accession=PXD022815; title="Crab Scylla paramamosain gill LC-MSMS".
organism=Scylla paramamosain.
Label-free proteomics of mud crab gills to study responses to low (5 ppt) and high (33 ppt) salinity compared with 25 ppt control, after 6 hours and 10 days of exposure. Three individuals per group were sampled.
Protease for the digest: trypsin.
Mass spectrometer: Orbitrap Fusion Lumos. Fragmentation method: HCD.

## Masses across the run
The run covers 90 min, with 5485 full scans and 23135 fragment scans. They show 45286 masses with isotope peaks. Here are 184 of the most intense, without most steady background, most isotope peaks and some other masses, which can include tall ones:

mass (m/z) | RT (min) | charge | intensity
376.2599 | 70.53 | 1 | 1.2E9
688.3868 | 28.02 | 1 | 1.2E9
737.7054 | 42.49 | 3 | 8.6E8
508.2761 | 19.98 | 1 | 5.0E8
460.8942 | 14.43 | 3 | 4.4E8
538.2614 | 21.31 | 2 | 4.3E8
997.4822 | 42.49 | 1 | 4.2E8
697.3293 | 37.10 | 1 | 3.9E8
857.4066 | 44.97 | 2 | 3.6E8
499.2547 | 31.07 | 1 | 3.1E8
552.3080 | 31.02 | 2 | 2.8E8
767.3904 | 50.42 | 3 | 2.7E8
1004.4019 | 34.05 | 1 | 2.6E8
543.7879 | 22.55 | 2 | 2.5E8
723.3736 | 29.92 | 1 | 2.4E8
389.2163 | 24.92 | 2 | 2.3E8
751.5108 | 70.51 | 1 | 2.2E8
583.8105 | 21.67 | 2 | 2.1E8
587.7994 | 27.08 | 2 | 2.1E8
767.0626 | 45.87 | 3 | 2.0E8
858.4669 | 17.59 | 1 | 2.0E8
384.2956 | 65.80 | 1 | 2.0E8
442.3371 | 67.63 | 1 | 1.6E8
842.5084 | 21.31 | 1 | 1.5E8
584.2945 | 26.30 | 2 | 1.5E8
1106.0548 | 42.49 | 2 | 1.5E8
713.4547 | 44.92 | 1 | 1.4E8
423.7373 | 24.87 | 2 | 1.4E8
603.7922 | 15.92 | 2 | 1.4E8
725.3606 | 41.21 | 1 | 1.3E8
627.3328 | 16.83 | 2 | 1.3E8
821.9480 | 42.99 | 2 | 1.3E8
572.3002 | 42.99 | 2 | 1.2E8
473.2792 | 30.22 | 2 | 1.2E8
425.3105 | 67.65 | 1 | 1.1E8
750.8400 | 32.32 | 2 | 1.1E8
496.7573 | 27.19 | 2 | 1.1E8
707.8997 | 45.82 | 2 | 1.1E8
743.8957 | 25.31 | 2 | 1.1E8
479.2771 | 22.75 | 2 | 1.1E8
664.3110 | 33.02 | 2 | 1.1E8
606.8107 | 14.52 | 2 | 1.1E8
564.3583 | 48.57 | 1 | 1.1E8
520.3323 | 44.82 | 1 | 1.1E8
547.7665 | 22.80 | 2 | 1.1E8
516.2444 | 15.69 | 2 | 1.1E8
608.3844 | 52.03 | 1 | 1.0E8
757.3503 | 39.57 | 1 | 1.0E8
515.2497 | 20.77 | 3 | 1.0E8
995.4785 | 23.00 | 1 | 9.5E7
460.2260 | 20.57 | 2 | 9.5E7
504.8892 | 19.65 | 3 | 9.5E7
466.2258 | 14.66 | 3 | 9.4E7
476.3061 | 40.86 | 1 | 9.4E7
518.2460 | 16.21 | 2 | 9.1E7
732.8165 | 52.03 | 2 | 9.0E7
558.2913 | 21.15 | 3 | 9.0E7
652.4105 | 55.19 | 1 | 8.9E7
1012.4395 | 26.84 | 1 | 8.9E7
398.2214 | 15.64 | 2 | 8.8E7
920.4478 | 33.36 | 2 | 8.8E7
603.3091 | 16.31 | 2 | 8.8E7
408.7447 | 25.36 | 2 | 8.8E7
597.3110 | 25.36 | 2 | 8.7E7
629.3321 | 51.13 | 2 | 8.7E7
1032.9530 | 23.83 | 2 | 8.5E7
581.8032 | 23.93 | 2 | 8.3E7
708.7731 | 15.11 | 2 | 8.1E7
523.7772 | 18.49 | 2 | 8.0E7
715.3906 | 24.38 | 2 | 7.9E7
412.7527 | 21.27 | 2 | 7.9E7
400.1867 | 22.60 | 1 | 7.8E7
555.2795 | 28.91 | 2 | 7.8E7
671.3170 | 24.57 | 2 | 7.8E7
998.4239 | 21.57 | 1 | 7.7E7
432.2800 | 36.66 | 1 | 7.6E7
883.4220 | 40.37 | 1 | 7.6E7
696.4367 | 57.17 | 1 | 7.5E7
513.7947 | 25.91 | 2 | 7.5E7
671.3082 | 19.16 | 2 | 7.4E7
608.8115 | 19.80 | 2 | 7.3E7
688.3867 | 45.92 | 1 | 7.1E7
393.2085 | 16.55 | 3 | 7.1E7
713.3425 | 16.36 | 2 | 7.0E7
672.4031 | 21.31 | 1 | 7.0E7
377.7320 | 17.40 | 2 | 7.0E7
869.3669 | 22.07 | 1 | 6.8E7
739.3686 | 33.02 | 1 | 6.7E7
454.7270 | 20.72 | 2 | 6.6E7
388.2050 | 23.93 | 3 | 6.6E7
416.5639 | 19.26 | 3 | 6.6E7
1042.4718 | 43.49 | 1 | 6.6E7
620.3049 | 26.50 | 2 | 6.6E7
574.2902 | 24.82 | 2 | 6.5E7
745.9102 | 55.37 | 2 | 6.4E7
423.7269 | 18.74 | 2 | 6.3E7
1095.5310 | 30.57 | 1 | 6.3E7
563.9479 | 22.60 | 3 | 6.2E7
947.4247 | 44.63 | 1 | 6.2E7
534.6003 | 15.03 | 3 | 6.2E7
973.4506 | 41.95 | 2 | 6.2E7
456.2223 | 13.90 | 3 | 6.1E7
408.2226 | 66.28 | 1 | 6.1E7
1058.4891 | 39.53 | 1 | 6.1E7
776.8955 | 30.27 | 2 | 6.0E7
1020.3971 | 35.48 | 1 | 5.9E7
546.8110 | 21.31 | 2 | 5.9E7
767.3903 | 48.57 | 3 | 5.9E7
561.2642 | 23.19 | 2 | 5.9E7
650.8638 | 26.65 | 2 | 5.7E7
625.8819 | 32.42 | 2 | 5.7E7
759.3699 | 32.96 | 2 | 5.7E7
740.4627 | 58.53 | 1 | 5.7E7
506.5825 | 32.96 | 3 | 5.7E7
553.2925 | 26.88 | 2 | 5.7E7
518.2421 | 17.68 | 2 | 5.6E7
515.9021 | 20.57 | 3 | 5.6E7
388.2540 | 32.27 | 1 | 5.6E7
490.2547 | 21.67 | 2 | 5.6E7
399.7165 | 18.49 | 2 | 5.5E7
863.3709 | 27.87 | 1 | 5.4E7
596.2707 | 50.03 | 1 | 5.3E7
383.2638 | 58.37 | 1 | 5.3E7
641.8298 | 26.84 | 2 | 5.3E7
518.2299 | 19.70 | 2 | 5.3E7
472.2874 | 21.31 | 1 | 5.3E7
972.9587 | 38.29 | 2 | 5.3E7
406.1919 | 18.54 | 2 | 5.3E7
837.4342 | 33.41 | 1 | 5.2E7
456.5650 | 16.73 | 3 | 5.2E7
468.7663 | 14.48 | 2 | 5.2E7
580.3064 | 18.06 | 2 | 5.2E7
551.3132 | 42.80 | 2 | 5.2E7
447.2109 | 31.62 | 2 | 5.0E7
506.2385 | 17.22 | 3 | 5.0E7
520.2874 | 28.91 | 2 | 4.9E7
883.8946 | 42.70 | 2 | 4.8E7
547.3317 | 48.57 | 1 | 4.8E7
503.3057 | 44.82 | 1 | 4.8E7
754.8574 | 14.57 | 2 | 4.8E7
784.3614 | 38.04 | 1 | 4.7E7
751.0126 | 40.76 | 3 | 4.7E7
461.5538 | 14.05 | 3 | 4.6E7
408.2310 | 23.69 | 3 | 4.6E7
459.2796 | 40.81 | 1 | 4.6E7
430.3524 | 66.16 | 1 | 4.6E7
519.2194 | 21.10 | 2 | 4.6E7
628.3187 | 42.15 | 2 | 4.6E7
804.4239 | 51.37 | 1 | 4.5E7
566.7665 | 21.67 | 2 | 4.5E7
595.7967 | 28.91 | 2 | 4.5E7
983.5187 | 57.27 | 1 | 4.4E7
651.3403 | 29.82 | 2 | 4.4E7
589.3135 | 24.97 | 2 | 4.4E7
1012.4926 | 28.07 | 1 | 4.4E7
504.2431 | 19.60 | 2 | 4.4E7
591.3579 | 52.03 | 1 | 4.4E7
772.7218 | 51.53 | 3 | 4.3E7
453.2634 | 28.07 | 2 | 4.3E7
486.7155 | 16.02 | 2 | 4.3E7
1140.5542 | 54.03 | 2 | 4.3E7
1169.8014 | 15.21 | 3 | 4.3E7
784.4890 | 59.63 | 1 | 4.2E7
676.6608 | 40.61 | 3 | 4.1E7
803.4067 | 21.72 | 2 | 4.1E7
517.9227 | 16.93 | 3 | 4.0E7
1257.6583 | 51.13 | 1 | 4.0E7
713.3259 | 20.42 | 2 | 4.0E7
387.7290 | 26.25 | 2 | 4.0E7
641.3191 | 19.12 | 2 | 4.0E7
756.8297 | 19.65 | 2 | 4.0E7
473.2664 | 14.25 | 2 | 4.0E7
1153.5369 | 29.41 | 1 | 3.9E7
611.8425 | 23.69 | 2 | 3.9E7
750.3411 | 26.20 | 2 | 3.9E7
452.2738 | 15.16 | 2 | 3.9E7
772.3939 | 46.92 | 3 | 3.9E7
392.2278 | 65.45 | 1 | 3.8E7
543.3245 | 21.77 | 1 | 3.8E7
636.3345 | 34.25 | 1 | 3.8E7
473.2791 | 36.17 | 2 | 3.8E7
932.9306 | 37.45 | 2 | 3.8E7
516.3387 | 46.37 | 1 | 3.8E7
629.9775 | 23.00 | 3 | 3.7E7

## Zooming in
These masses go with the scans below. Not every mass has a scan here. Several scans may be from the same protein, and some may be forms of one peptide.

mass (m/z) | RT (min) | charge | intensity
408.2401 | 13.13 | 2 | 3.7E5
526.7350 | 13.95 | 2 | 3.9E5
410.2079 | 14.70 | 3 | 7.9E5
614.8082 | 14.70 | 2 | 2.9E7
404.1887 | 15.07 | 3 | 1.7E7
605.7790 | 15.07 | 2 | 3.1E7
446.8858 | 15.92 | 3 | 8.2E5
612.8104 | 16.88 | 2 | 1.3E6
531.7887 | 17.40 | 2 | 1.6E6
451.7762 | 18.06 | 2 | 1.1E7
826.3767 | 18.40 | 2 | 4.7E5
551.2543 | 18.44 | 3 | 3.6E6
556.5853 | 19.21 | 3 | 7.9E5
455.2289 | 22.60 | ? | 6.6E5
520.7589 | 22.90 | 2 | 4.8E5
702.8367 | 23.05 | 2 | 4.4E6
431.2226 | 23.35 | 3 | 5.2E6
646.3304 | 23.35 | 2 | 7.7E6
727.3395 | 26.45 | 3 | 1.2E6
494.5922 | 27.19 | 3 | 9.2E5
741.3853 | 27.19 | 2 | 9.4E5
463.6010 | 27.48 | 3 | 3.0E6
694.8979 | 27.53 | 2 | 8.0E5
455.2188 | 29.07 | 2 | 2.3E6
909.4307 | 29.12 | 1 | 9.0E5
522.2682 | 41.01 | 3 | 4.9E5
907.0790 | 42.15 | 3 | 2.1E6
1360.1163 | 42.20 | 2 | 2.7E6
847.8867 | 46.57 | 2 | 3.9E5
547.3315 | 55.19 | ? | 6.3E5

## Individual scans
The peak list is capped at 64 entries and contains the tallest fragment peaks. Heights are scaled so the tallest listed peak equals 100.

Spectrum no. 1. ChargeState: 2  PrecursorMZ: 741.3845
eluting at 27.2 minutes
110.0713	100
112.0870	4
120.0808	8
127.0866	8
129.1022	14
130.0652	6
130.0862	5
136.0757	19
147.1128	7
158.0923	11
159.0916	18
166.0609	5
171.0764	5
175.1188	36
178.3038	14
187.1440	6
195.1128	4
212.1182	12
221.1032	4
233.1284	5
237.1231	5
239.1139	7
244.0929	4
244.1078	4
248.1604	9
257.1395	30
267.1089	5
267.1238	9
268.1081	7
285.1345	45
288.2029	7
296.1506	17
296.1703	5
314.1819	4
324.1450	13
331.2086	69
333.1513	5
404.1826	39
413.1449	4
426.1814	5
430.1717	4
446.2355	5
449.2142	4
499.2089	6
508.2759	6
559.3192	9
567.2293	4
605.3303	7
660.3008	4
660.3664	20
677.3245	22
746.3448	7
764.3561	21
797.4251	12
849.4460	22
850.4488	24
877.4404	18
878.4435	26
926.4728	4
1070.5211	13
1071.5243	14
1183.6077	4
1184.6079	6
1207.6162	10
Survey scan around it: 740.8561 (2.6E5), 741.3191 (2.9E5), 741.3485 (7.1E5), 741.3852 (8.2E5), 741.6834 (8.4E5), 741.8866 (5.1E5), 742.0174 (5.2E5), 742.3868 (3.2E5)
Annotation:
147.1128  y1 +K
248.1604  y2 +T
508.2759  y4 +PY
605.3303  y5 +P
449.2142  b3 +REY
677.3245  b5 +ID
764.3561  b6 +S
877.4404  b7 +L
129.1022  y1-H2O
130.0862  y1-NH3
660.3008  b5-NH3
746.3448  b6-H2O
849.4460  a7
112.0870  imm. R-NH3
136.0757  imm. Y
Hits:
1) REYIDSLPPYTK (0.90)

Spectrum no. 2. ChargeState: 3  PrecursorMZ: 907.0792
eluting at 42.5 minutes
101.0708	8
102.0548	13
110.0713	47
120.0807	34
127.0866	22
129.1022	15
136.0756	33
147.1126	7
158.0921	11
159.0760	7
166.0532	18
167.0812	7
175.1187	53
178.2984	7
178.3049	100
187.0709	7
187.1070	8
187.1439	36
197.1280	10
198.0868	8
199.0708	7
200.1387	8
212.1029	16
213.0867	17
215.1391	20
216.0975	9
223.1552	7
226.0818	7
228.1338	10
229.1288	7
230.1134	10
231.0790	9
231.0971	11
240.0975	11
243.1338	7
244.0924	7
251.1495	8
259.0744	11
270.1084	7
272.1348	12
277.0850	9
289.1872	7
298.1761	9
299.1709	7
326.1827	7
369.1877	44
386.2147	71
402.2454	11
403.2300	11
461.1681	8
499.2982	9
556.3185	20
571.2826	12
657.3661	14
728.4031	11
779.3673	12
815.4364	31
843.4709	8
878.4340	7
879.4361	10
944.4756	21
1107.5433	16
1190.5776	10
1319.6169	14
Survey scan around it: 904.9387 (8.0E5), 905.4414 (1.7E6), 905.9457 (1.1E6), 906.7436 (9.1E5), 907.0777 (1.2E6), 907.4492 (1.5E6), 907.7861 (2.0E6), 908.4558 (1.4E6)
Annotation:
175.1187  y1 +R
386.2147  y3 +PN
499.2982  y4 +I
556.3185  y5 +G
657.3661  y6 +T
728.4031  y7 +A
815.4364  y8 +S
944.4756  y9 +E
1107.5433  y10 +Y
215.1391  b2 +TL
158.0921  y1-NH3
272.1348  y2-NH3
369.1877  y3-NH3
197.1280  b2-H2O
298.1761  b3-H2O
187.1439  a2
159.0760  int(SA)
212.1029  int(PN)
213.0867  int(TE-H2O)
216.0975  int(QN[Deamidated]-CO)
230.1134  int(TQ)
231.0971  int(TE)
243.1338  int(LE)
244.0924  int(QN[Deamidated])
259.0744  int(EM[Oxidation]-H2O)
277.0850  int(EM[Oxidation])
101.0708  imm. Q
102.0548  imm. E
136.0756  imm. Y
Hits:
1) TLTEM[Oxidation]TEATQN[Deamidated]LEMYESATGIPNR via the M+2 peak (0.70)
2) TLTEM[Oxidation]TEATQ[Deamidated]NLEMYESATGIPNR via the M+2 peak (0.15)

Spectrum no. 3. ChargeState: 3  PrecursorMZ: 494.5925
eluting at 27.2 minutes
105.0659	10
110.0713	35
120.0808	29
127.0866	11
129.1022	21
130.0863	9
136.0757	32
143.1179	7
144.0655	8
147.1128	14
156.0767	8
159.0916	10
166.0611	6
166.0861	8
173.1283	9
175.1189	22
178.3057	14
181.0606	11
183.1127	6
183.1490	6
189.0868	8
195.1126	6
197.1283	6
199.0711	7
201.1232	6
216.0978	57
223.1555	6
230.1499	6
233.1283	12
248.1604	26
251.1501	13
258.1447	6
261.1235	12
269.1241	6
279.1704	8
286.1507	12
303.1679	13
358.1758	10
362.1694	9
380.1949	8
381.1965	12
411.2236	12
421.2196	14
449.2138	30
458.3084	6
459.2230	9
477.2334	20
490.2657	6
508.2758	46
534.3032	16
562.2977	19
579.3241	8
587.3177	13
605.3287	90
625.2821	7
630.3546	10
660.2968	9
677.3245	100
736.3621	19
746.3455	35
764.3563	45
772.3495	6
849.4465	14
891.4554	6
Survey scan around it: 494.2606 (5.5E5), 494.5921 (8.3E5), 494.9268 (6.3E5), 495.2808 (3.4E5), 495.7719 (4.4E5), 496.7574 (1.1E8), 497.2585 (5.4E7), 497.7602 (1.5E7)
The same neutral mass as scan 1, at another charge and at about the same time. The peaks in common include scan 1's b3, b5, b6, y1, y2, y4 and y5.
Annotation:
147.1128  y1 +K
248.1604  y2 +T
411.2236  y3 +Y
508.2758  y4 +P
605.3287  y5 +P
303.1679  y5 2+
286.1507  b2 +RE
449.2138  b3 +Y
562.2977  b4 +I
677.3245  b5 +D
764.3563  b6 +S
129.1022  y1-H2O
130.0863  y1-NH3
230.1499  y2-H2O
490.2657  y4-H2O
587.3177  y5-H2O
269.1241  b2-NH3
660.2968  b5-NH3
746.3455  b6-H2O
421.2196  a3
534.3032  a4
736.3621  a6
173.1283  int(SL-CO)
183.1127  int(SL-H2O)
195.1126  int(PP)
201.1232  int(SL)
233.1283  int(PY-CO)
261.1235  int(PY)
358.1758  int(PPY)
362.1694  int(PYT)
459.2230  int(PPYT)
136.0757  imm. Y
Hits:
1) REYIDSLPPYTK (0.99)

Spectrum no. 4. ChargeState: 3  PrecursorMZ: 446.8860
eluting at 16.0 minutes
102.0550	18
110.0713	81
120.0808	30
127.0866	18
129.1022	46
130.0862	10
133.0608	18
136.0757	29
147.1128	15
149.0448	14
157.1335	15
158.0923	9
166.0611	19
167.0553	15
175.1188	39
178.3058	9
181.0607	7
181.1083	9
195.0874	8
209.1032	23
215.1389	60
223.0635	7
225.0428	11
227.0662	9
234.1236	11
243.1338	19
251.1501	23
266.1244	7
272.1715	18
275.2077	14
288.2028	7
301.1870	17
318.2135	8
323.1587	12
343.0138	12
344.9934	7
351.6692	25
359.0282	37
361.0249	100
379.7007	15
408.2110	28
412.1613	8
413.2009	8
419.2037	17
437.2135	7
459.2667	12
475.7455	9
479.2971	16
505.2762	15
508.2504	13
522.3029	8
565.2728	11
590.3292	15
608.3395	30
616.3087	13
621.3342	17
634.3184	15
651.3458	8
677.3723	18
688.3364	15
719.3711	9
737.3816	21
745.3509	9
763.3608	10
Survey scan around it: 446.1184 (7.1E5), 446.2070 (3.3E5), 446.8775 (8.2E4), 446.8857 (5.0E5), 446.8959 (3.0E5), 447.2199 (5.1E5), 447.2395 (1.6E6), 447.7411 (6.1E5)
Annotation:
133.0608  y1 +N
251.1501  b2 +IH
437.2135  b4 +DA
621.3342  b6 +IA
379.7007  b7 2+ +H
408.2110  b8 2+ +G
419.2037  b4-H2O
102.0550  imm. E
110.0713  imm. H
136.0757  imm. Y
Hits:
1) IHDAIAHGYVEN (0.80)

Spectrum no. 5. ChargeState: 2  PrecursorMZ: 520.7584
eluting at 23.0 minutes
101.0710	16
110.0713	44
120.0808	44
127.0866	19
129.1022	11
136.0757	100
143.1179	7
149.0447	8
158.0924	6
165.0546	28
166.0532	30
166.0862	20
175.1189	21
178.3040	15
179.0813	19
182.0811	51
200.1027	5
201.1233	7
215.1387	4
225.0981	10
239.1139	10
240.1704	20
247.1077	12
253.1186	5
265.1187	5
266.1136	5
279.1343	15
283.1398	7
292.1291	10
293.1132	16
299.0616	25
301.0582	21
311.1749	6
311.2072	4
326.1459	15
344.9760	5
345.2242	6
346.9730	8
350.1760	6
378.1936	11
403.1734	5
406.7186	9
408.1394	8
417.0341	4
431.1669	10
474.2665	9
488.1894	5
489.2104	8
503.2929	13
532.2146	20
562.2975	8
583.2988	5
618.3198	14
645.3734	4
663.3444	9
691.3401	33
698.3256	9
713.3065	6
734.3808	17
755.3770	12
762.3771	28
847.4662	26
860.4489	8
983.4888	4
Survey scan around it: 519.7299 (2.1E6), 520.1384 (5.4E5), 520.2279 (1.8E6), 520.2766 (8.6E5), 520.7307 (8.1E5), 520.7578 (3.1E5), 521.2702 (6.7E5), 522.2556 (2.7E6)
Annotation:
166.0532  y1 +M[Oxidation]
279.1343  y2 +I
350.1760  y3 +A
562.2975  b4
691.3401  b5 +E
762.3771  b6 +A
215.1387  y2-CH4SO
663.3444  a5
734.3808  a6
136.0757  imm. Y
Hits:
1) RYLEEAIM[Oxidation] (0.95)

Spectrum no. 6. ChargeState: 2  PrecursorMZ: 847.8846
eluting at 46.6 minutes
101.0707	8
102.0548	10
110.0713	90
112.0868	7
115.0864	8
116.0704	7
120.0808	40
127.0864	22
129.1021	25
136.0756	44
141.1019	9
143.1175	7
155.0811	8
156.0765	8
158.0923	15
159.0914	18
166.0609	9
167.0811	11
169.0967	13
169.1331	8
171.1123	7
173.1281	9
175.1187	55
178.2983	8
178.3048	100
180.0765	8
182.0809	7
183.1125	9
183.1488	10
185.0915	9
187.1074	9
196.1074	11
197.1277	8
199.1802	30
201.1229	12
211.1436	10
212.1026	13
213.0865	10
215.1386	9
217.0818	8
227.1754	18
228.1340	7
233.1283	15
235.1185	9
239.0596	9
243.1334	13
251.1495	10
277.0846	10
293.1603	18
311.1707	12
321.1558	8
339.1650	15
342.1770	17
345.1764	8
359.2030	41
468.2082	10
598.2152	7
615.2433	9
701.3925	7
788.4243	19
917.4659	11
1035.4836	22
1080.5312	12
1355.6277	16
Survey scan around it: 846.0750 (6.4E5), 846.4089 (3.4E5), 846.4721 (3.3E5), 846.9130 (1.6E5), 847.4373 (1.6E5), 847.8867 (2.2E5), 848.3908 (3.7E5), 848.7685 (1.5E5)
Annotation:
175.1187  y1 +R
359.2030  y3 +PS
701.3925  y7
788.4243  y8 +S
917.4659  y9 +E
1080.5312  y10 +Y
339.1650  b3 +[Gln->pyro-Glu]-QNL
468.2082  b4 +E
615.2433  b5 +M[Oxidation]
158.0923  y1-NH3
342.1770  y3-NH3
321.1558  b3-H2O
598.2152  b5-NH3
311.1707  a3
101.0707  imm. Q
102.0548  imm. E
112.0868  imm. R-NH3
136.0756  imm. Y
Hits:
1) [Gln->pyro-Glu]-QNLEM[Oxidation]YESATGIPSR (0.99)

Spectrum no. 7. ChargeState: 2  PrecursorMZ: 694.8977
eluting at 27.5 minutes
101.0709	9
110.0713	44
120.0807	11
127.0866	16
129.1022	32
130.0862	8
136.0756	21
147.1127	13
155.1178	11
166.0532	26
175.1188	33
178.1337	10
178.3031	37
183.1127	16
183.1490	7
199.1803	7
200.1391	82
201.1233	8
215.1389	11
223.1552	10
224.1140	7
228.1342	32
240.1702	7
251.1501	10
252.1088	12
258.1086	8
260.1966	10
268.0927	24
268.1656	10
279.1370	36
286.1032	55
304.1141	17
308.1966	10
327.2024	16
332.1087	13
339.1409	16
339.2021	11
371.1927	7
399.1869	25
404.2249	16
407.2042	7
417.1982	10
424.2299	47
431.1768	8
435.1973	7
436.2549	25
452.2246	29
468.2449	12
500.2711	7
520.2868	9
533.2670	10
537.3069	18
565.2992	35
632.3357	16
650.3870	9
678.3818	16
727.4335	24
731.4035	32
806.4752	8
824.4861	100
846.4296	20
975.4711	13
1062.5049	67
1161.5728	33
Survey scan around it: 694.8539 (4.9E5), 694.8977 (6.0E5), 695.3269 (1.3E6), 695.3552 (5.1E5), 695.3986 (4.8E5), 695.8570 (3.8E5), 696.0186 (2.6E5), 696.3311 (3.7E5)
Annotation:
147.1127  y1 +K
260.1966  y2 +L
727.4335  y6
824.4861  y7 +P
201.1233  b2 +IS
452.2246  b4 +NH
129.1022  y1-H2O
130.0862  y1-NH3
500.2711  y4-NH3
806.4752  y7-H2O
183.1127  b2-H2O
435.1973  b4-NH3
424.2299  a4
308.1966  int(LPP)
339.1409  int(SNH)
339.2021  int(PLQ)
371.1927  int(LQE)
436.2549  int(PPLQ)
468.2449  int(PLQE)
565.2992  int(PPLQE)
678.3818  int(PPLQEL)
101.0709  imm. Q
110.0713  imm. H
Hits:
1) ISNHLPPLQELK (0.99)

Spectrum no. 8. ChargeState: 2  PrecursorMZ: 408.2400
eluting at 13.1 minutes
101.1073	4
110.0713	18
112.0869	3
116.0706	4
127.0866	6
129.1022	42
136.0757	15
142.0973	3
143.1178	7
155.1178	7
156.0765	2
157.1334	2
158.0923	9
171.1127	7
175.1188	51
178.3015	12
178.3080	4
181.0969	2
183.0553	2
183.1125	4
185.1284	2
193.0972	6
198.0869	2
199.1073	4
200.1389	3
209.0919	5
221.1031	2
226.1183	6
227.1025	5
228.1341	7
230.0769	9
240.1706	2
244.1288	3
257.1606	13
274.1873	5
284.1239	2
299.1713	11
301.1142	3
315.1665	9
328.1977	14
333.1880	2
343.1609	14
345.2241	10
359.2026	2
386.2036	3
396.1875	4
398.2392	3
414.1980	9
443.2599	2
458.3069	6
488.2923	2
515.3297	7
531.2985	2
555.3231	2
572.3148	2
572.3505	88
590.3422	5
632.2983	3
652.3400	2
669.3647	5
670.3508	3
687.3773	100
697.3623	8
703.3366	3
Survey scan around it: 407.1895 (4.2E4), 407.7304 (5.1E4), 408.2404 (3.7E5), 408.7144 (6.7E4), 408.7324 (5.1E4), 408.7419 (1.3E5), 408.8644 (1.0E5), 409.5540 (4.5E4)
Annotation:
175.1188  y1 +R
274.1873  y2 +V
345.2241  y3 +A
458.3069  y4 +I
515.3297  y5 +G
572.3505  y6 +G
687.3773  y7 +D
244.1288  b2 +KD
158.0923  y1-NH3
257.1606  y2-NH3
328.1977  y3-NH3
555.3231  y6-NH3
669.3647  y7-H2O
670.3508  y7-NH3
226.1183  b2-H2O
227.1025  b2-NH3
284.1239  b3-NH3
101.1073  a1
143.1178  int(GI-CO)
157.1334  int(IA-CO)
171.1127  int(GI)
185.1284  int(IA)
228.1341  int(GGI)
230.0769  int(DGG)
299.1713  int(GGIA)
343.1609  int(DGGI)
112.0869  imm. R-NH3
Hits:
1) KDGGIAVR (0.99)

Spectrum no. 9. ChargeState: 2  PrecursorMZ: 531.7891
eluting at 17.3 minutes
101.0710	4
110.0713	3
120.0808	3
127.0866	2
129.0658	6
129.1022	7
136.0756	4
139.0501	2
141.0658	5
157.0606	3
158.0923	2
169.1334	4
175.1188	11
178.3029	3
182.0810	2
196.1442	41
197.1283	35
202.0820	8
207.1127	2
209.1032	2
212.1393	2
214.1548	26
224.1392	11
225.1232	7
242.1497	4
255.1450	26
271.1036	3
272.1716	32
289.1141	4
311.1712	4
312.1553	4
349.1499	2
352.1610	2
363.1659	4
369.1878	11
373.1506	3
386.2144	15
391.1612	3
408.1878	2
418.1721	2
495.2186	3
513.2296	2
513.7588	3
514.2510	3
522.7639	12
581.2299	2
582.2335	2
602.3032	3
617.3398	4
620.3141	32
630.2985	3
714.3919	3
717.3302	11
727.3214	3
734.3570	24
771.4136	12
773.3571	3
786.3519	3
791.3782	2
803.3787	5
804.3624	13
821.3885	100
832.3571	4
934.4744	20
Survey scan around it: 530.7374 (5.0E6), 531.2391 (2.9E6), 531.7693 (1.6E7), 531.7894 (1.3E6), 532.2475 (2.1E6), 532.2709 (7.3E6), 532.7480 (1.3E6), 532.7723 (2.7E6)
Annotation:
175.1188  y1 +R
617.3398  y5
714.3919  y6 +P
771.4136  y7 +G
386.2144  y7 2+
934.4744  y8 +Y
158.0923  y1-NH3
120.0808  imm. F
136.0756  imm. Y
Hits:
1) KYGPPFPTR (0.80)
2) KYGPPFTPR (0.05)
Two adjacent residues could be the other way round.

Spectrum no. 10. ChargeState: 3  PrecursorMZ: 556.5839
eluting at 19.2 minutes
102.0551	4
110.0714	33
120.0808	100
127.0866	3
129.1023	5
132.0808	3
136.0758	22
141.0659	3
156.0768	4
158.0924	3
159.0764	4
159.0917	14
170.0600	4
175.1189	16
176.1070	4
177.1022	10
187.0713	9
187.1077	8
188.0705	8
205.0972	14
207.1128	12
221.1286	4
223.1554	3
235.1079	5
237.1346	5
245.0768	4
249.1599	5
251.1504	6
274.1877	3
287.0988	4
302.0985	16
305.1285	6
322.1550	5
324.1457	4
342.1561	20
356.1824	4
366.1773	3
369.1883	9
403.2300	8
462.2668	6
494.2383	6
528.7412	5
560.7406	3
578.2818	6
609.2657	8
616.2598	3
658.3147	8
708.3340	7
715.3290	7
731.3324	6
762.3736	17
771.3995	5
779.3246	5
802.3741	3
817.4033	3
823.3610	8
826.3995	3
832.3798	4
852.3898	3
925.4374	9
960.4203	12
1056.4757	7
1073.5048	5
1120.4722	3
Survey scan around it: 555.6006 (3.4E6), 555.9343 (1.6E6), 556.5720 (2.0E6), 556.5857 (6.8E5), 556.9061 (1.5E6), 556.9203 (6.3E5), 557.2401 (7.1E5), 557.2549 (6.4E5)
Annotation:
175.1189  y1 +R
494.2383  y4 +M[Dioxidation]VG
609.2657  y5 +D
823.3610  y7 +DV
1073.5048  y9 +LH
708.3340  b6
960.4203  b8 +HD
158.0924  y1-NH3
1056.4757  y9-NH3
528.7412  y9-NH3 2+
110.0714  imm. H
Hits:
1) NDDIHLHDVDM[Dioxidation]VGR (0.85)

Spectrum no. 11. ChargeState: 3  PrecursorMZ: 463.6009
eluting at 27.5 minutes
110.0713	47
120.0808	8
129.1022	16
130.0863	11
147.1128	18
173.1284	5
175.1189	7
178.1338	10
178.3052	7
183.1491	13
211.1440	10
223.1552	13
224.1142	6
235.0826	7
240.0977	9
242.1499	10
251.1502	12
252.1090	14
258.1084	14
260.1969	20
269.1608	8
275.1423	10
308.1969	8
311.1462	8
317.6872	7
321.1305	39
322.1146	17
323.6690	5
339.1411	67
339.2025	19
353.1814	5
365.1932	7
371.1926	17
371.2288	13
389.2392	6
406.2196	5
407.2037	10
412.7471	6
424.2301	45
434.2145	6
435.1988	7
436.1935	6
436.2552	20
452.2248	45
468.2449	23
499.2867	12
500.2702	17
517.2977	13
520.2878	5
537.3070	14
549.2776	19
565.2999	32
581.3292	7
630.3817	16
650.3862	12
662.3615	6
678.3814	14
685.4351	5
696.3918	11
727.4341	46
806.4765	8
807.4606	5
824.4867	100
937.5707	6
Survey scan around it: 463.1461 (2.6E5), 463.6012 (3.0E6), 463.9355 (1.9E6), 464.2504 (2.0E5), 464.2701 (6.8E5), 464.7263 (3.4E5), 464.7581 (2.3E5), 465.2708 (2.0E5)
Same neutral mass as scan 7, at another charge and at about the same time. The peaks in common include that scan's b4, y1, y2, y6 and y7.
Annotation:
147.1128  y1 +K
260.1969  y2 +L
389.2392  y3 +E
517.2977  y4 +Q
630.3817  y5 +L
727.4341  y6 +P
824.4867  y7 +P
412.7471  y7 2+
937.5707  y8 +L
452.2248  b4
662.3615  b6 +LP
129.1022  y1-H2O
130.0863  y1-NH3
371.2288  y3-H2O
499.2867  y4-H2O
500.2702  y4-NH3
806.4765  y7-H2O
807.4606  y7-NH3
434.2145  b4-H2O
435.1988  b4-NH3
173.1284  a2
424.2301  a4
183.1491  int(LP-CO)
211.1440  int(LP)
223.1552  int(HL-CO)
224.1142  int(NH-CO)
240.0977  int(QE-H2O)
242.1499  int(LQ)
251.1502  int(HL)
252.1090  int(NH)
258.1084  int(QE)
308.1969  int(LPP)
321.1305  int(SNH-H2O)
339.1411  int(SNH)
339.2025  int(PLQ)
353.1814  int(LQE-H2O)
365.1932  int(NHL)
371.1926  int(LQE)
436.2552  int(PPLQ)
468.2449  int(PLQE)
565.2999  int(PPLQE)
581.3292  int(PLQEL)
678.3814  int(PPLQEL)
110.0713  imm. H
Hits:
1) ISNHLPPLQELK (0.99)

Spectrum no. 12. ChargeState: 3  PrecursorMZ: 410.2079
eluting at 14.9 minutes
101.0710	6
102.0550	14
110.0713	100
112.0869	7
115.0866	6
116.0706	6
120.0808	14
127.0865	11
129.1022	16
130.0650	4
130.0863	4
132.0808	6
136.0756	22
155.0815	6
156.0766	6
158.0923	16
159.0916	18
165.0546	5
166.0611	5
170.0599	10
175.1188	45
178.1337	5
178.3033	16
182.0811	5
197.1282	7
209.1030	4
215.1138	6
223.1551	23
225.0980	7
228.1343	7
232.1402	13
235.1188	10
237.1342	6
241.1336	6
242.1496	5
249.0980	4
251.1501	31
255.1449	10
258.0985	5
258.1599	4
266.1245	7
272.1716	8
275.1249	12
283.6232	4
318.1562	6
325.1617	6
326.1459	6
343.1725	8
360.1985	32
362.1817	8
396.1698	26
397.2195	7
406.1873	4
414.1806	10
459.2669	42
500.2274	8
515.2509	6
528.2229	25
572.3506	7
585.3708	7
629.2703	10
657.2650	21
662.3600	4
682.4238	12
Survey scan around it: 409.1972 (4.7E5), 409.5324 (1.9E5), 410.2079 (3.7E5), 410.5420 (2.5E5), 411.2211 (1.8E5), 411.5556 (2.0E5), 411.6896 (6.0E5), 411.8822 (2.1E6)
Annotation:
175.1188  y1 +R
232.1402  y2 +G
360.1985  y3 +Q
459.2669  y4 +V
572.3506  y5 +L
251.1501  b2 +HL
414.1806  b3 +M[Dioxidation]
528.2229  b4 +N
657.2650  b5 +E
158.0923  y1-NH3
215.1138  y2-NH3
343.1725  y3-NH3
396.1698  b3-H2O
223.1551  a2
500.2274  a4
629.2703  a5
228.1343  int(VQ)
101.0710  imm. Q
102.0550  imm. E
110.0713  imm. H
112.0869  imm. R-NH3
Hits:
1) HLM[Dioxidation]NELVQGR (0.90)

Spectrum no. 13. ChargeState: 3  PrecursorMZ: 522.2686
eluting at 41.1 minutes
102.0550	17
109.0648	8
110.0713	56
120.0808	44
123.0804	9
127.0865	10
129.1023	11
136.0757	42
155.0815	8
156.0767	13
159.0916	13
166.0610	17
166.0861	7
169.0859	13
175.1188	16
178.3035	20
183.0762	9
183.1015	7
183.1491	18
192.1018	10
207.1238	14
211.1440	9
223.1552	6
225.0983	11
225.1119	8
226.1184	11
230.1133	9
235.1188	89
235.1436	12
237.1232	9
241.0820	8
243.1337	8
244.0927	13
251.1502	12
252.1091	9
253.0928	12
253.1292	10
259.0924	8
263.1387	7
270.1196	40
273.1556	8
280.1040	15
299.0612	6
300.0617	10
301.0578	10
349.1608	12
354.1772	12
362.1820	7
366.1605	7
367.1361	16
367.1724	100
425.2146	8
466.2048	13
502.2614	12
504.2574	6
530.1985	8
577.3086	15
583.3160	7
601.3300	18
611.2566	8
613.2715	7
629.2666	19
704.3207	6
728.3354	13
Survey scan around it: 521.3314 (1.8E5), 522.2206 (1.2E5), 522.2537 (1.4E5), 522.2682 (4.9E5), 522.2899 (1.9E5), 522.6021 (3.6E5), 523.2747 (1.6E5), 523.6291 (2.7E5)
Annotation:
270.1196  y2 +HN
367.1724  y3 +P
577.3086  y5 +PI
263.1387  b2 +VY
629.2666  b5 +NHN[Deamidated]
728.3354  b6 +V
252.1091  y2-H2O
253.0928  y2-NH3
349.1608  y3-H2O
611.2566  b5-H2O
235.1436  a2
367.1361  int(NHN[Deamidated])
466.2048  int(NHN[Deamidated]V)
530.1985  int(YNHN[Deamidated])
110.0713  imm. H
120.0808  imm. F
136.0757  imm. Y
Hits:
1) VYNHN[Deamidated]VFIPIPHN (0.70)
2) VYN[Deamidated]HNVFIPIPHN (0.30)
Same sequence; the site is what is uncertain.

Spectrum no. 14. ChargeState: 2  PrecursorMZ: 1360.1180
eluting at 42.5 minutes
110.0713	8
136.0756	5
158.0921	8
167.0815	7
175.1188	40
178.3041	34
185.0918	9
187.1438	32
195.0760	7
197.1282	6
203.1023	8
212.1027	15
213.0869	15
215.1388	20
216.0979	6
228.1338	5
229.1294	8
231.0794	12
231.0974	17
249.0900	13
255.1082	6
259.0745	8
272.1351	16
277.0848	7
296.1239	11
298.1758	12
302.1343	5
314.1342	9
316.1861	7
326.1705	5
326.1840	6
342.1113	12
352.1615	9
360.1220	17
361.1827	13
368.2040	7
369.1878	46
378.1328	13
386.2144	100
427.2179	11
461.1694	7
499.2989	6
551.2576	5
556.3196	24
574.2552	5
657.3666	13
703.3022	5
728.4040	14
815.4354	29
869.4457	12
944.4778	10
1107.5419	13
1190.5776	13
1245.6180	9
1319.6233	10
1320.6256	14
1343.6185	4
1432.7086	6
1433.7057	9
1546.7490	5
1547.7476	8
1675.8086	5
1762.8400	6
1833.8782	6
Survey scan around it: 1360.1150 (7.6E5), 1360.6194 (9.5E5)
Annotation:
175.1188  y1 +R
386.2144  y3 +PN
499.2989  y4 +I
556.3196  y5 +G
657.3666  y6 +T
728.4040  y7 +A
815.4354  y8 +S
944.4778  y9 +E
1107.5419  y10 +Y
215.1388  b2 +TL
316.1861  b3 +T
158.0921  y1-NH3
272.1351  y2-NH3
368.2040  y3-H2O
369.1878  y3-NH3
197.1282  b2-H2O
298.1758  b3-H2O
427.2179  b4-H2O
574.2552  b5-H2O
187.1438  a2
203.1023  int(TE-CO)
212.1027  int(PN)
213.0869  int(TE-H2O)
231.0794  int(M[Oxidation]T-H2O)
231.0974  int(TE)
249.0900  int(M[Oxidation]T)
259.0745  int(EM[Oxidation]-H2O)
277.0848  int(EM[Oxidation])
302.1343  int(TEA)
360.1220  int(TEM[Oxidation]-H2O)
378.1328  int(TEM[Oxidation])
136.0756  imm. Y
Hits:
1) TLTEM[Oxidation]TEATQN[Deamidated]LEMYESATGIPNR via the M+2 peak (0.70)
2) TLTEM[Oxidation]TEATQ[Deamidated]NLEMYESATGIPNR via the M+2 peak (0.15)

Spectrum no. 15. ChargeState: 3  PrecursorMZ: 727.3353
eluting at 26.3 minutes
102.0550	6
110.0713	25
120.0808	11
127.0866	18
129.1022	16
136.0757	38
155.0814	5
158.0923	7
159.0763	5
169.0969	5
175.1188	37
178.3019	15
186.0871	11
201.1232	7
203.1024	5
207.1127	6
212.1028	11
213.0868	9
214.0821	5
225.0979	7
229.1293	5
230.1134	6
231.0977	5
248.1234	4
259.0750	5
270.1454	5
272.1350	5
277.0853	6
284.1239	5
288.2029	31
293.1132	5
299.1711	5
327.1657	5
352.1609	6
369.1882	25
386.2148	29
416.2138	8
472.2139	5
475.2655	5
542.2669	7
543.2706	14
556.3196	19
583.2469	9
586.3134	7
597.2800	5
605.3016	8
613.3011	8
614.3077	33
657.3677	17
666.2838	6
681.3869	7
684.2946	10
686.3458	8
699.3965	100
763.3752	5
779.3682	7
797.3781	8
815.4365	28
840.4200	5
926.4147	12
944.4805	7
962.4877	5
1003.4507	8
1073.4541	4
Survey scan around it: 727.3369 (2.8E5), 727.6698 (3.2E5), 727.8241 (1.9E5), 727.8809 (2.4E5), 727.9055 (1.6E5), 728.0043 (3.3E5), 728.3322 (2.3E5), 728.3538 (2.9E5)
Annotation:
175.1188  y1 +R
386.2148  y3 +PN
556.3196  y5 +GI
657.3677  y6 +T
815.4365  y8 +SA
944.4805  y9 +E
231.0977  b2 +TE
583.2469  b5 +SHQ
684.2946  b6 +T
797.3781  b7 +L
926.4147  b8 +E
1073.4541  b9 +M[Oxidation]
1003.4507  b18 2+
158.0923  y1-NH3
272.1350  y2-NH3
369.1882  y3-NH3
213.0868  b2-H2O
666.2838  b6-H2O
779.3682  b7-H2O
203.1024  a2
159.0763  int(SA)
212.1028  int(PN)
225.0979  int(SH)
230.1134  int(QT)
259.0750  int(EM[Oxidation]-H2O)
277.0853  int(EM[Oxidation])
293.1132  int(YE)
102.0550  imm. E
110.0713  imm. H
136.0757  imm. Y
Hits:
1) TESHQTLEM[Oxidation]YESATGIPNR (0.99)

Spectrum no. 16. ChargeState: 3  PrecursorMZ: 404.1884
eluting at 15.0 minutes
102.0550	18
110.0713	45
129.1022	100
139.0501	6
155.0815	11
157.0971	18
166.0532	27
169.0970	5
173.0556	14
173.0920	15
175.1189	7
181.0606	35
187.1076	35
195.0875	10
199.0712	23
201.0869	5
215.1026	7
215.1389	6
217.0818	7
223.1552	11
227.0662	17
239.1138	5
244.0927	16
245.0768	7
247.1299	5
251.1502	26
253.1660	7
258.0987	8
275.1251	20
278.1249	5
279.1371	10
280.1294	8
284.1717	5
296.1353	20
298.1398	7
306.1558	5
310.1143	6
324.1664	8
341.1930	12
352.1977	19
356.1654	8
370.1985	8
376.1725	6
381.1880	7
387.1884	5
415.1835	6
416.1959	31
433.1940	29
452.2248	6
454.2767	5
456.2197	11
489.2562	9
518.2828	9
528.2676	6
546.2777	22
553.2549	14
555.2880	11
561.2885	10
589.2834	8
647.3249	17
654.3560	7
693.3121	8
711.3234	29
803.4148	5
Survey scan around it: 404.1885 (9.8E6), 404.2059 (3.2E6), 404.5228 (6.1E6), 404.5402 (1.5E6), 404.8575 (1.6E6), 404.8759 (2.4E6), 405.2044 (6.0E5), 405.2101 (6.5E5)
Annotation:
166.0532  y1 +M[Oxidation]
279.1371  y2 +L
416.1959  y3 +H
553.2549  y4 +H
711.3234  y6 +GT
356.1654  y6 2+
245.0768  b2 +ED
215.1389  y2-CH4SO
352.1977  y3-CH4SO
489.2562  y4-CH4SO
647.3249  y6-CH4SO
693.3121  y6-H2O
324.1664  y6-CH4SO 2+
803.4148  y8-CH4SO
227.0662  b2-H2O
102.0550  a1
217.0818  a2
278.1249  int(GTH-H2O)
296.1353  int(GTH)
376.1725  int(THH)
433.1940  int(GTHH)
110.0713  imm. H
Hits:
1) EDVGVGTHHLM[Oxidation] (0.99)

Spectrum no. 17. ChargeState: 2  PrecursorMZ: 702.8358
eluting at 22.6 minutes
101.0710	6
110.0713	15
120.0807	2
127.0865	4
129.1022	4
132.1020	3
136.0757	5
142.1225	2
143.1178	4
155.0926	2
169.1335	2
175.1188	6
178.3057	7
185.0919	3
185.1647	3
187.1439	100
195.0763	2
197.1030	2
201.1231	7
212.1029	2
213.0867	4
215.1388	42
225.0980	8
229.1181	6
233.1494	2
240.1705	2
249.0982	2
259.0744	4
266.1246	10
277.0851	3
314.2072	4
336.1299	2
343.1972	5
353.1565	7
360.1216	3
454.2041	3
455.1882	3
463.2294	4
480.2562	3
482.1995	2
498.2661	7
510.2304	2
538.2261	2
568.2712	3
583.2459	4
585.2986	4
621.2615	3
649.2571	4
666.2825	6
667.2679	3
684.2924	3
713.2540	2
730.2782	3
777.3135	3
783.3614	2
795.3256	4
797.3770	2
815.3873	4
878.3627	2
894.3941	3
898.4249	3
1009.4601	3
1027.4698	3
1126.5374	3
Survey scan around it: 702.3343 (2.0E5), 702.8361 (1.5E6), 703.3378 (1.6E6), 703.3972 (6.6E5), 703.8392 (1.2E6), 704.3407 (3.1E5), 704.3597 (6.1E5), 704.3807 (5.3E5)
Annotation:
132.1020  y1 +L
233.1494  y2 +T
498.2661  y4 +HQ
585.2986  y5 +S
815.3873  y7 +TE
215.1388  b2 +TL
314.2072  b3 +V
343.1972  y3-H2O
480.2562  y4-H2O
568.2712  y5-NH3
797.3770  y7-H2O
898.4249  y8-CH4SO
1027.4698  y9-CH4SO
1126.5374  y10-CH4SO
187.1439  a2
197.1030  int(SH-CO)
201.1231  int(VE-CO)
225.0980  int(SH)
229.1181  int(VE)
259.0744  int(EM[Oxidation]-H2O)
266.1246  int(HQ)
277.0851  int(EM[Oxidation])
353.1565  int(SHQ)
454.2041  int(SHQT)
455.1882  int(TESH)
482.1995  int(ESHQ)
101.0710  imm. Q
110.0713  imm. H
Hits:
1) TLVEM[Oxidation]TESHQTL (0.99)

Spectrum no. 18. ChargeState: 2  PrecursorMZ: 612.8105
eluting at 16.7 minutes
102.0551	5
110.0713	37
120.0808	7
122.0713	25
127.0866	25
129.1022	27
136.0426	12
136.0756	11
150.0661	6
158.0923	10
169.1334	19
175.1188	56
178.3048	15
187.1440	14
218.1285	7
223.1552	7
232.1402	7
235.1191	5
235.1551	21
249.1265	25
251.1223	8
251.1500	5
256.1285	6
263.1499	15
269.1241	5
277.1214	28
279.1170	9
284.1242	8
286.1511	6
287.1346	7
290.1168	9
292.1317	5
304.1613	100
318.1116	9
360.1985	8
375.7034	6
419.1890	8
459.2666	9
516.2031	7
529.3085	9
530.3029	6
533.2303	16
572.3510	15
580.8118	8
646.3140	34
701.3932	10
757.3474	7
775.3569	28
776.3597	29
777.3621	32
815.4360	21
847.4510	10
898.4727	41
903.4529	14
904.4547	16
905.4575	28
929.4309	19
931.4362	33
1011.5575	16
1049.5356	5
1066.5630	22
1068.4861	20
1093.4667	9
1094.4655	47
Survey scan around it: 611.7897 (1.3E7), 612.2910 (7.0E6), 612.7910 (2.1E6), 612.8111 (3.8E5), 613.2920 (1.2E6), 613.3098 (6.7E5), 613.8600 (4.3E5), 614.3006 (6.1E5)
Annotation:
175.1188  y1 +R
232.1402  y2 +G
360.1985  y3 +Q
459.2666  y4 +V
572.3510  y5 +L
701.3932  y6 +E
815.4360  y7 +N
158.0923  y1-NH3
251.1500  a2
102.0551  imm. E
110.0713  imm. H
Hits:
1) [Formyl]-HLMNELVQGR (0.35)

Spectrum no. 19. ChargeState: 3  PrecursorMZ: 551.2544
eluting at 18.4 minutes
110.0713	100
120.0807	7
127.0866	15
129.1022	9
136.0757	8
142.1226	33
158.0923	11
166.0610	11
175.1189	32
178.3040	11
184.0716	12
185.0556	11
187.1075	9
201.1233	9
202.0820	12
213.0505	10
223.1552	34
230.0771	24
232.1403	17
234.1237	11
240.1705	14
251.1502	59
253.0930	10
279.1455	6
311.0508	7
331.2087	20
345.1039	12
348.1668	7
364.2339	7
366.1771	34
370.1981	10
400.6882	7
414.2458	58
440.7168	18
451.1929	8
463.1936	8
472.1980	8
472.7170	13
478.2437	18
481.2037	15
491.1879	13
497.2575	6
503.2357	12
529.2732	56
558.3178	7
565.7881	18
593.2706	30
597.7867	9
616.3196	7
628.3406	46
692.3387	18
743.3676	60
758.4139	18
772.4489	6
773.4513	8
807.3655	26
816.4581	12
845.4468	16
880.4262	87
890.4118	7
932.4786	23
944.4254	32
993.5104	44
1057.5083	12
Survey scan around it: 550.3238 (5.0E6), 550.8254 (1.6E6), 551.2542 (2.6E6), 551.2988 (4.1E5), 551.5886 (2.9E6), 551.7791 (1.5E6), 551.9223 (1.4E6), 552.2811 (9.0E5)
Against scan 10, the neutral mass is about 15.99 Da lighter. Shared peaks include that scan's y1. Moved by the same mass: that scan's y4 to 478.2437, y5 to 593.2706, y7 to 807.3655, y9 to 1057.5083.
Annotation:
175.1189  y1 +R
232.1403  y2 +G
331.2087  y3 +V
478.2437  y4 +M[Oxidation]
593.2706  y5 +D
692.3387  y6 +V
807.3655  y7 +D
944.4254  y8 +H
472.7170  y8 2+
1057.5083  y9 +L
597.7867  y10 2+ +H
230.0771  b2 +ND
345.1039  b3 +D
158.0923  y1-NH3
414.2458  y4-CH4SO
529.2732  y5-CH4SO
628.3406  y6-CH4SO
743.3676  y7-CH4SO
880.4262  y8-CH4SO
440.7168  y8-CH4SO 2+
993.5104  y9-CH4SO
565.7881  y10-CH4SO 2+
213.0505  b2-NH3
472.1980  b8-NH3 2+
202.0820  a2
364.2339  int(IHL)
366.1771  int(DIH)
481.2037  int(DDIH)
503.2357  int(HLHD)
110.0713  imm. H
Hits:
1) NDDIHLHDVDM[Oxidation]VGR (0.99)

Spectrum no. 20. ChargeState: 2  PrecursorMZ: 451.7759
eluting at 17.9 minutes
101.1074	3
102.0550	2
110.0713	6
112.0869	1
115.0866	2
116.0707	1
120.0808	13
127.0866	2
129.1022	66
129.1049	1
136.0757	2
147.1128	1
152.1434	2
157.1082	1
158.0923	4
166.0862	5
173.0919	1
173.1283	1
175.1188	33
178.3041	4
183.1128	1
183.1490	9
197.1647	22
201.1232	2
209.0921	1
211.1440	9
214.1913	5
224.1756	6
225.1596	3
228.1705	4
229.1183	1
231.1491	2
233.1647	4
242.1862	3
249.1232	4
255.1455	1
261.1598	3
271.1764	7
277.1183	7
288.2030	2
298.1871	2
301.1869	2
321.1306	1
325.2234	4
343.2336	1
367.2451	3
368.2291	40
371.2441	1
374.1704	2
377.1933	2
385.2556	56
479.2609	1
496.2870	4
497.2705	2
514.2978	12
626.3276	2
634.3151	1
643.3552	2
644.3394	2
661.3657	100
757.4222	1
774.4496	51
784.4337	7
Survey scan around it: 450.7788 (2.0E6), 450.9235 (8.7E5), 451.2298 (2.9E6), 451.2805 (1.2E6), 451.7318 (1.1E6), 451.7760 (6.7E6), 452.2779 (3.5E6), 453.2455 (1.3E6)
Annotation:
175.1188  y1 +R
288.2030  y2 +L
385.2556  y3 +P
514.2978  y4 +E
661.3657  y5 +F
774.4496  y6 +I
242.1862  b2 +KI
157.1082  y1-H2O
158.0923  y1-NH3
271.1764  y2-NH3
367.2451  y3-H2O
368.2291  y3-NH3
496.2870  y4-H2O
497.2705  y4-NH3
643.3552  y5-H2O
644.3394  y5-NH3
757.4222  y6-NH3
224.1756  b2-H2O
225.1596  b2-NH3
371.2441  b3-H2O
101.1074  a1
214.1913  a2
183.1490  int(PL-CO)
211.1440  int(PL)
233.1647  int(IF-CO)
249.1232  int(FE-CO)
261.1598  int(IF)
277.1183  int(FE)
374.1704  int(FEP)
102.0550  imm. E
112.0869  imm. R-NH3
120.0808  imm. F
Hits:
1) KIFEPLR (0.99)

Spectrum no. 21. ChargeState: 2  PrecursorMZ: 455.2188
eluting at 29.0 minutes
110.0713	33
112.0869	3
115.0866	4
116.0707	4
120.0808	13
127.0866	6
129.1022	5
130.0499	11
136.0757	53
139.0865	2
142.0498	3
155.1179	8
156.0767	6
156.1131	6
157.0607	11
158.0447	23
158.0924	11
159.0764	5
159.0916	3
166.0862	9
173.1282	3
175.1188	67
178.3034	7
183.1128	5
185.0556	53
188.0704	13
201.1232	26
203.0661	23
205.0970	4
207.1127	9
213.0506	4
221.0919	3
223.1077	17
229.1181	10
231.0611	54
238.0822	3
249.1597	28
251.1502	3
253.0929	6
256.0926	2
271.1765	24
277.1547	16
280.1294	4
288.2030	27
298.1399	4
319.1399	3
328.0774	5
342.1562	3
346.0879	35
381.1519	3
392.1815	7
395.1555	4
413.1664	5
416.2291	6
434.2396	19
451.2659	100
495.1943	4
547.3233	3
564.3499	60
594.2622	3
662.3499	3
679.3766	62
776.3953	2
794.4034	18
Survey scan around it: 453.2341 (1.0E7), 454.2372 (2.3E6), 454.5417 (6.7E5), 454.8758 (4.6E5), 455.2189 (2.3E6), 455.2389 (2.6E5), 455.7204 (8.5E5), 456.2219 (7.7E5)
Annotation:
175.1188  y1 +R
288.2030  y2 +L
451.2659  y3 +Y
564.3499  y4 +I
679.3766  y5 +D
794.4034  y6 +D
231.0611  b2 +N[Deamidated]D
346.0879  b3 +D
158.0924  y1-NH3
271.1765  y2-NH3
434.2396  y3-NH3
547.3233  y4-NH3
662.3499  y5-NH3
776.3953  y6-H2O
213.0506  b2-H2O
328.0774  b3-H2O
203.0661  a2
201.1232  int(DI-CO)
229.1181  int(DI)
249.1597  int(IY-CO)
277.1547  int(IY)
392.1815  int(DIY)
112.0869  imm. R-NH3
136.0757  imm. Y
Hits:
1) N[Deamidated]DDIYLR (0.99)

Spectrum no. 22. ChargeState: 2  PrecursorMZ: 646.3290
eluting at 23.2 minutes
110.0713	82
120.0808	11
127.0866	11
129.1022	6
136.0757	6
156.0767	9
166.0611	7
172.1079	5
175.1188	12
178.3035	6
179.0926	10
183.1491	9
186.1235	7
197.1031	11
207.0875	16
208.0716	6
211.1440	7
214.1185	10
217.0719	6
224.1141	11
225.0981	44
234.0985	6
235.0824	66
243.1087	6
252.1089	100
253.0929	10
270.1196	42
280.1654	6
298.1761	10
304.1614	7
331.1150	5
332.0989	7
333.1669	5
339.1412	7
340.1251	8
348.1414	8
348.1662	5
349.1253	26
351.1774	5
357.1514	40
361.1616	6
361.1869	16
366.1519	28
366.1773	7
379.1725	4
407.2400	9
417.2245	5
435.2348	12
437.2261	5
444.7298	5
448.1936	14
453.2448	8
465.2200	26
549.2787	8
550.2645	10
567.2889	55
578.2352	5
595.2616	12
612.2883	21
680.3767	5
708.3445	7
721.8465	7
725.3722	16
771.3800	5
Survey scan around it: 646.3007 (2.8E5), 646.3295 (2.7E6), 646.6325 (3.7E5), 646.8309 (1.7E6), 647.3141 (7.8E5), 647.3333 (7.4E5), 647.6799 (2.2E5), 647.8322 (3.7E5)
Annotation:
270.1196  y2 +HN
357.1514  y3 +S
567.2889  y5 +PI
680.3767  y6 +I
252.1089  b2 +NH
366.1519  b3 +N
465.2200  b4 +V
612.2883  b5 +F
725.3722  b6 +I
253.0929  y2-NH3
339.1412  y3-H2O
340.1251  y3-NH3
549.2787  y5-H2O
550.2645  y5-NH3
234.0985  b2-H2O
235.0824  b2-NH3
348.1414  b3-H2O
349.1253  b3-NH3
448.1936  b4-NH3
595.2616  b5-NH3
708.3445  b6-NH3
224.1141  a2
437.2261  a4
183.1491  int(IP-CO)
186.1235  int(NV-CO)
197.1031  int(SH-CO)
207.0875  int(SH-H2O)
211.1440  int(IP)
214.1185  int(NV)
225.0981  int(SH)
280.1654  int(PIS-H2O)
298.1761  int(PIS)
351.1774  int(HNV)
361.1869  int(NVF)
435.2348  int(PISH)
110.0713  imm. H
120.0808  imm. F
Hits:
1) NHNVFIPISHN (0.99)

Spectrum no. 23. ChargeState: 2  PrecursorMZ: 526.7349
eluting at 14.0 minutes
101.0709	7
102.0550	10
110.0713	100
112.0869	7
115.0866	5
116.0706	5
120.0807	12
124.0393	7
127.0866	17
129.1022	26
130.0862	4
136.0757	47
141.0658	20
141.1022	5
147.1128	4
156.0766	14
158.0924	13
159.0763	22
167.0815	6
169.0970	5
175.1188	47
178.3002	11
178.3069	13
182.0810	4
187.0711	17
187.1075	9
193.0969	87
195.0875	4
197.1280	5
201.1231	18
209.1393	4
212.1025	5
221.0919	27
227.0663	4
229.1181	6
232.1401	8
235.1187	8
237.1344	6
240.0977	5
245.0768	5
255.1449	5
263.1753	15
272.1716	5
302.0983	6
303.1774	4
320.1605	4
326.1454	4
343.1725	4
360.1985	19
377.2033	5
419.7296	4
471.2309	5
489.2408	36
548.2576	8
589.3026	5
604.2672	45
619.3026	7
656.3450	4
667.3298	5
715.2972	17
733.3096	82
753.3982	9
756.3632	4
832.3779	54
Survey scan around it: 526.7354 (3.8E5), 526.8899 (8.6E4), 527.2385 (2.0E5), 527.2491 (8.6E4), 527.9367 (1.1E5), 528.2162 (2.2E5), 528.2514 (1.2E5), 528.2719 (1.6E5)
Annotation:
175.1188  y1 +R
232.1401  y2 +G
360.1985  y3 +Q
489.2408  y4 +E
604.2672  y5 +D
733.3096  y6 +E
832.3779  y7 +V
221.0919  b2 +GY
320.1605  b3 +V
158.0924  y1-NH3
343.1725  y3-NH3
471.2309  y4-H2O
715.2972  y6-H2O
193.0969  a2
201.1231  int(VE-CO)
227.0663  int(ED-H2O)
229.1181  int(VE)
245.0768  int(ED)
101.0709  imm. Q
102.0550  imm. E
112.0869  imm. R-NH3
136.0757  imm. Y
Hits:
1) GYVEDEQGR (0.99)

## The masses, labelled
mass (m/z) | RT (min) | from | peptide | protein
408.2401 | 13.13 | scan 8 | KDGGIAVR | a variant or close relative of Cryptocyanin (A0AAW0UDB6)
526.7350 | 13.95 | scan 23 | GYVEDEQGR | a variant or close relative of Cryptocyanin (A0AAW0UDB6)
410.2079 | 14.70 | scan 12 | HLM[Dioxidation]NELVQGR | a variant or close relative of Cryptocyanin (A0AAW0UDB6)
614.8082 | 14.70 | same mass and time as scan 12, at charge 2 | HLM[Dioxidation]NELVQGR | a variant or close relative of Cryptocyanin (A0AAW0UDB6)
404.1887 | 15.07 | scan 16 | EDVGVGTHHLM[Oxidation] | a variant or close relative of Cryptocyanin (A0AAW0UDB6)
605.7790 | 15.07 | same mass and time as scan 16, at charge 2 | EDVGVGTHHLM[Oxidation] | a variant or close relative of Cryptocyanin (A0AAW0UDB6)
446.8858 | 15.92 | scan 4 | IHDAIAHGYVEN (uncertain) | a variant or close relative of Cryptocyanin (A0AAW0UDB6), if the peptide is right
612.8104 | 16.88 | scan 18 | [Formyl]-HLMNELVQGR (only a guess) | a variant or close relative of Cryptocyanin (A0AAW0UDB6), if the peptide is right
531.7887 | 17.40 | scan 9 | KYGPPFPTR (uncertain) | a variant or close relative of Cryptocyanin (A0AAW0UDB6), if the peptide is right
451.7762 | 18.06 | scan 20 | KIFEPLR | a variant or close relative of Cryptocyanin (A0AAW0UDB6)
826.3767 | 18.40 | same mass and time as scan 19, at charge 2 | NDDIHLHDVDM[Oxidation]VGR | a variant or close relative of Cryptocyanin (A0AAW0UDB6)
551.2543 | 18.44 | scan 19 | NDDIHLHDVDM[Oxidation]VGR | a variant or close relative of Cryptocyanin (A0AAW0UDB6)
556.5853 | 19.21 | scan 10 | NDDIHLHDVDM[Dioxidation]VGR | a variant or close relative of Cryptocyanin (A0AAW0UDB6)
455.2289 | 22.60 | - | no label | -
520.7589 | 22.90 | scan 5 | RYLEEAIM[Oxidation] | a variant or close relative of Cryptocyanin (A0AAW0UDB6)
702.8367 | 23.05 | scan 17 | TLVEM[Oxidation]TESHQTL | a variant or close relative of Cryptocyanin (A0AAW0UDB6)
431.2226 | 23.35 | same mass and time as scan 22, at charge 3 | NHNVFIPISHN | a variant or close relative of Cryptocyanin (A0AAW0UDB6)
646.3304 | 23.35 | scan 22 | NHNVFIPISHN | a variant or close relative of Cryptocyanin (A0AAW0UDB6)
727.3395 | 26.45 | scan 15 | TESHQTLEM[Oxidation]YESATGIPNR | a variant or close relative of Cryptocyanin (A0AAW0UDB6)
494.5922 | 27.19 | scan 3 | REYIDSLPPYTK | a variant or close relative of Cryptocyanin (A0AAW0UDB6)
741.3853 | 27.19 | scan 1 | REYIDSLPPYTK | a variant or close relative of Cryptocyanin (A0AAW0UDB6)
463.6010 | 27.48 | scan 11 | ISNHLPPLQELK | a variant or close relative of Cryptocyanin (A0AAW0UDB6)
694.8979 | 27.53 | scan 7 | ISNHLPPLQELK | a variant or close relative of Cryptocyanin (A0AAW0UDB6)
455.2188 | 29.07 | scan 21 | N[Deamidated]DDIYLR | a variant or close relative of Cryptocyanin (A0AAW0UDB6)
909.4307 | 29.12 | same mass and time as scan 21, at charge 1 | N[Deamidated]DDIYLR | a variant or close relative of Cryptocyanin (A0AAW0UDB6)
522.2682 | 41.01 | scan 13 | VYNHN[Deamidated]VFIPIPHN (site uncertain) | a variant or close relative of Cryptocyanin (A0AAW0UDB6)
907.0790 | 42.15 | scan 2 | TLTEM[Oxidation]TEATQN[Deamidated]LEMYESATGIPNR via the M+2 peak (uncertain) | a variant or close relative of Cryptocyanin (A0AAW0UDB6)
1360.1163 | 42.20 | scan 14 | TLTEM[Oxidation]TEATQN[Deamidated]LEMYESATGIPNR via the M+2 peak (uncertain) | a variant or close relative of Cryptocyanin (A0AAW0UDB6)
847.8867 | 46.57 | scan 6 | [Gln->pyro-Glu]-QNLEM[Oxidation]YESATGIPSR | a variant or close relative of Cryptocyanin (A0AAW0UDB6)
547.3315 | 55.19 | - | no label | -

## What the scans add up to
- Scans 1, 2, 3, 5, 6, 7, 8, 10, 11, 12, 13, 14, 15, 16, 17, 19, 20, 21, 22 and 23: 16 peptides of Cryptocyanin (O3P69_003805, A0AAW0UDB6) or of its close relatives. Scans 4, 9 and 18 may belong here too.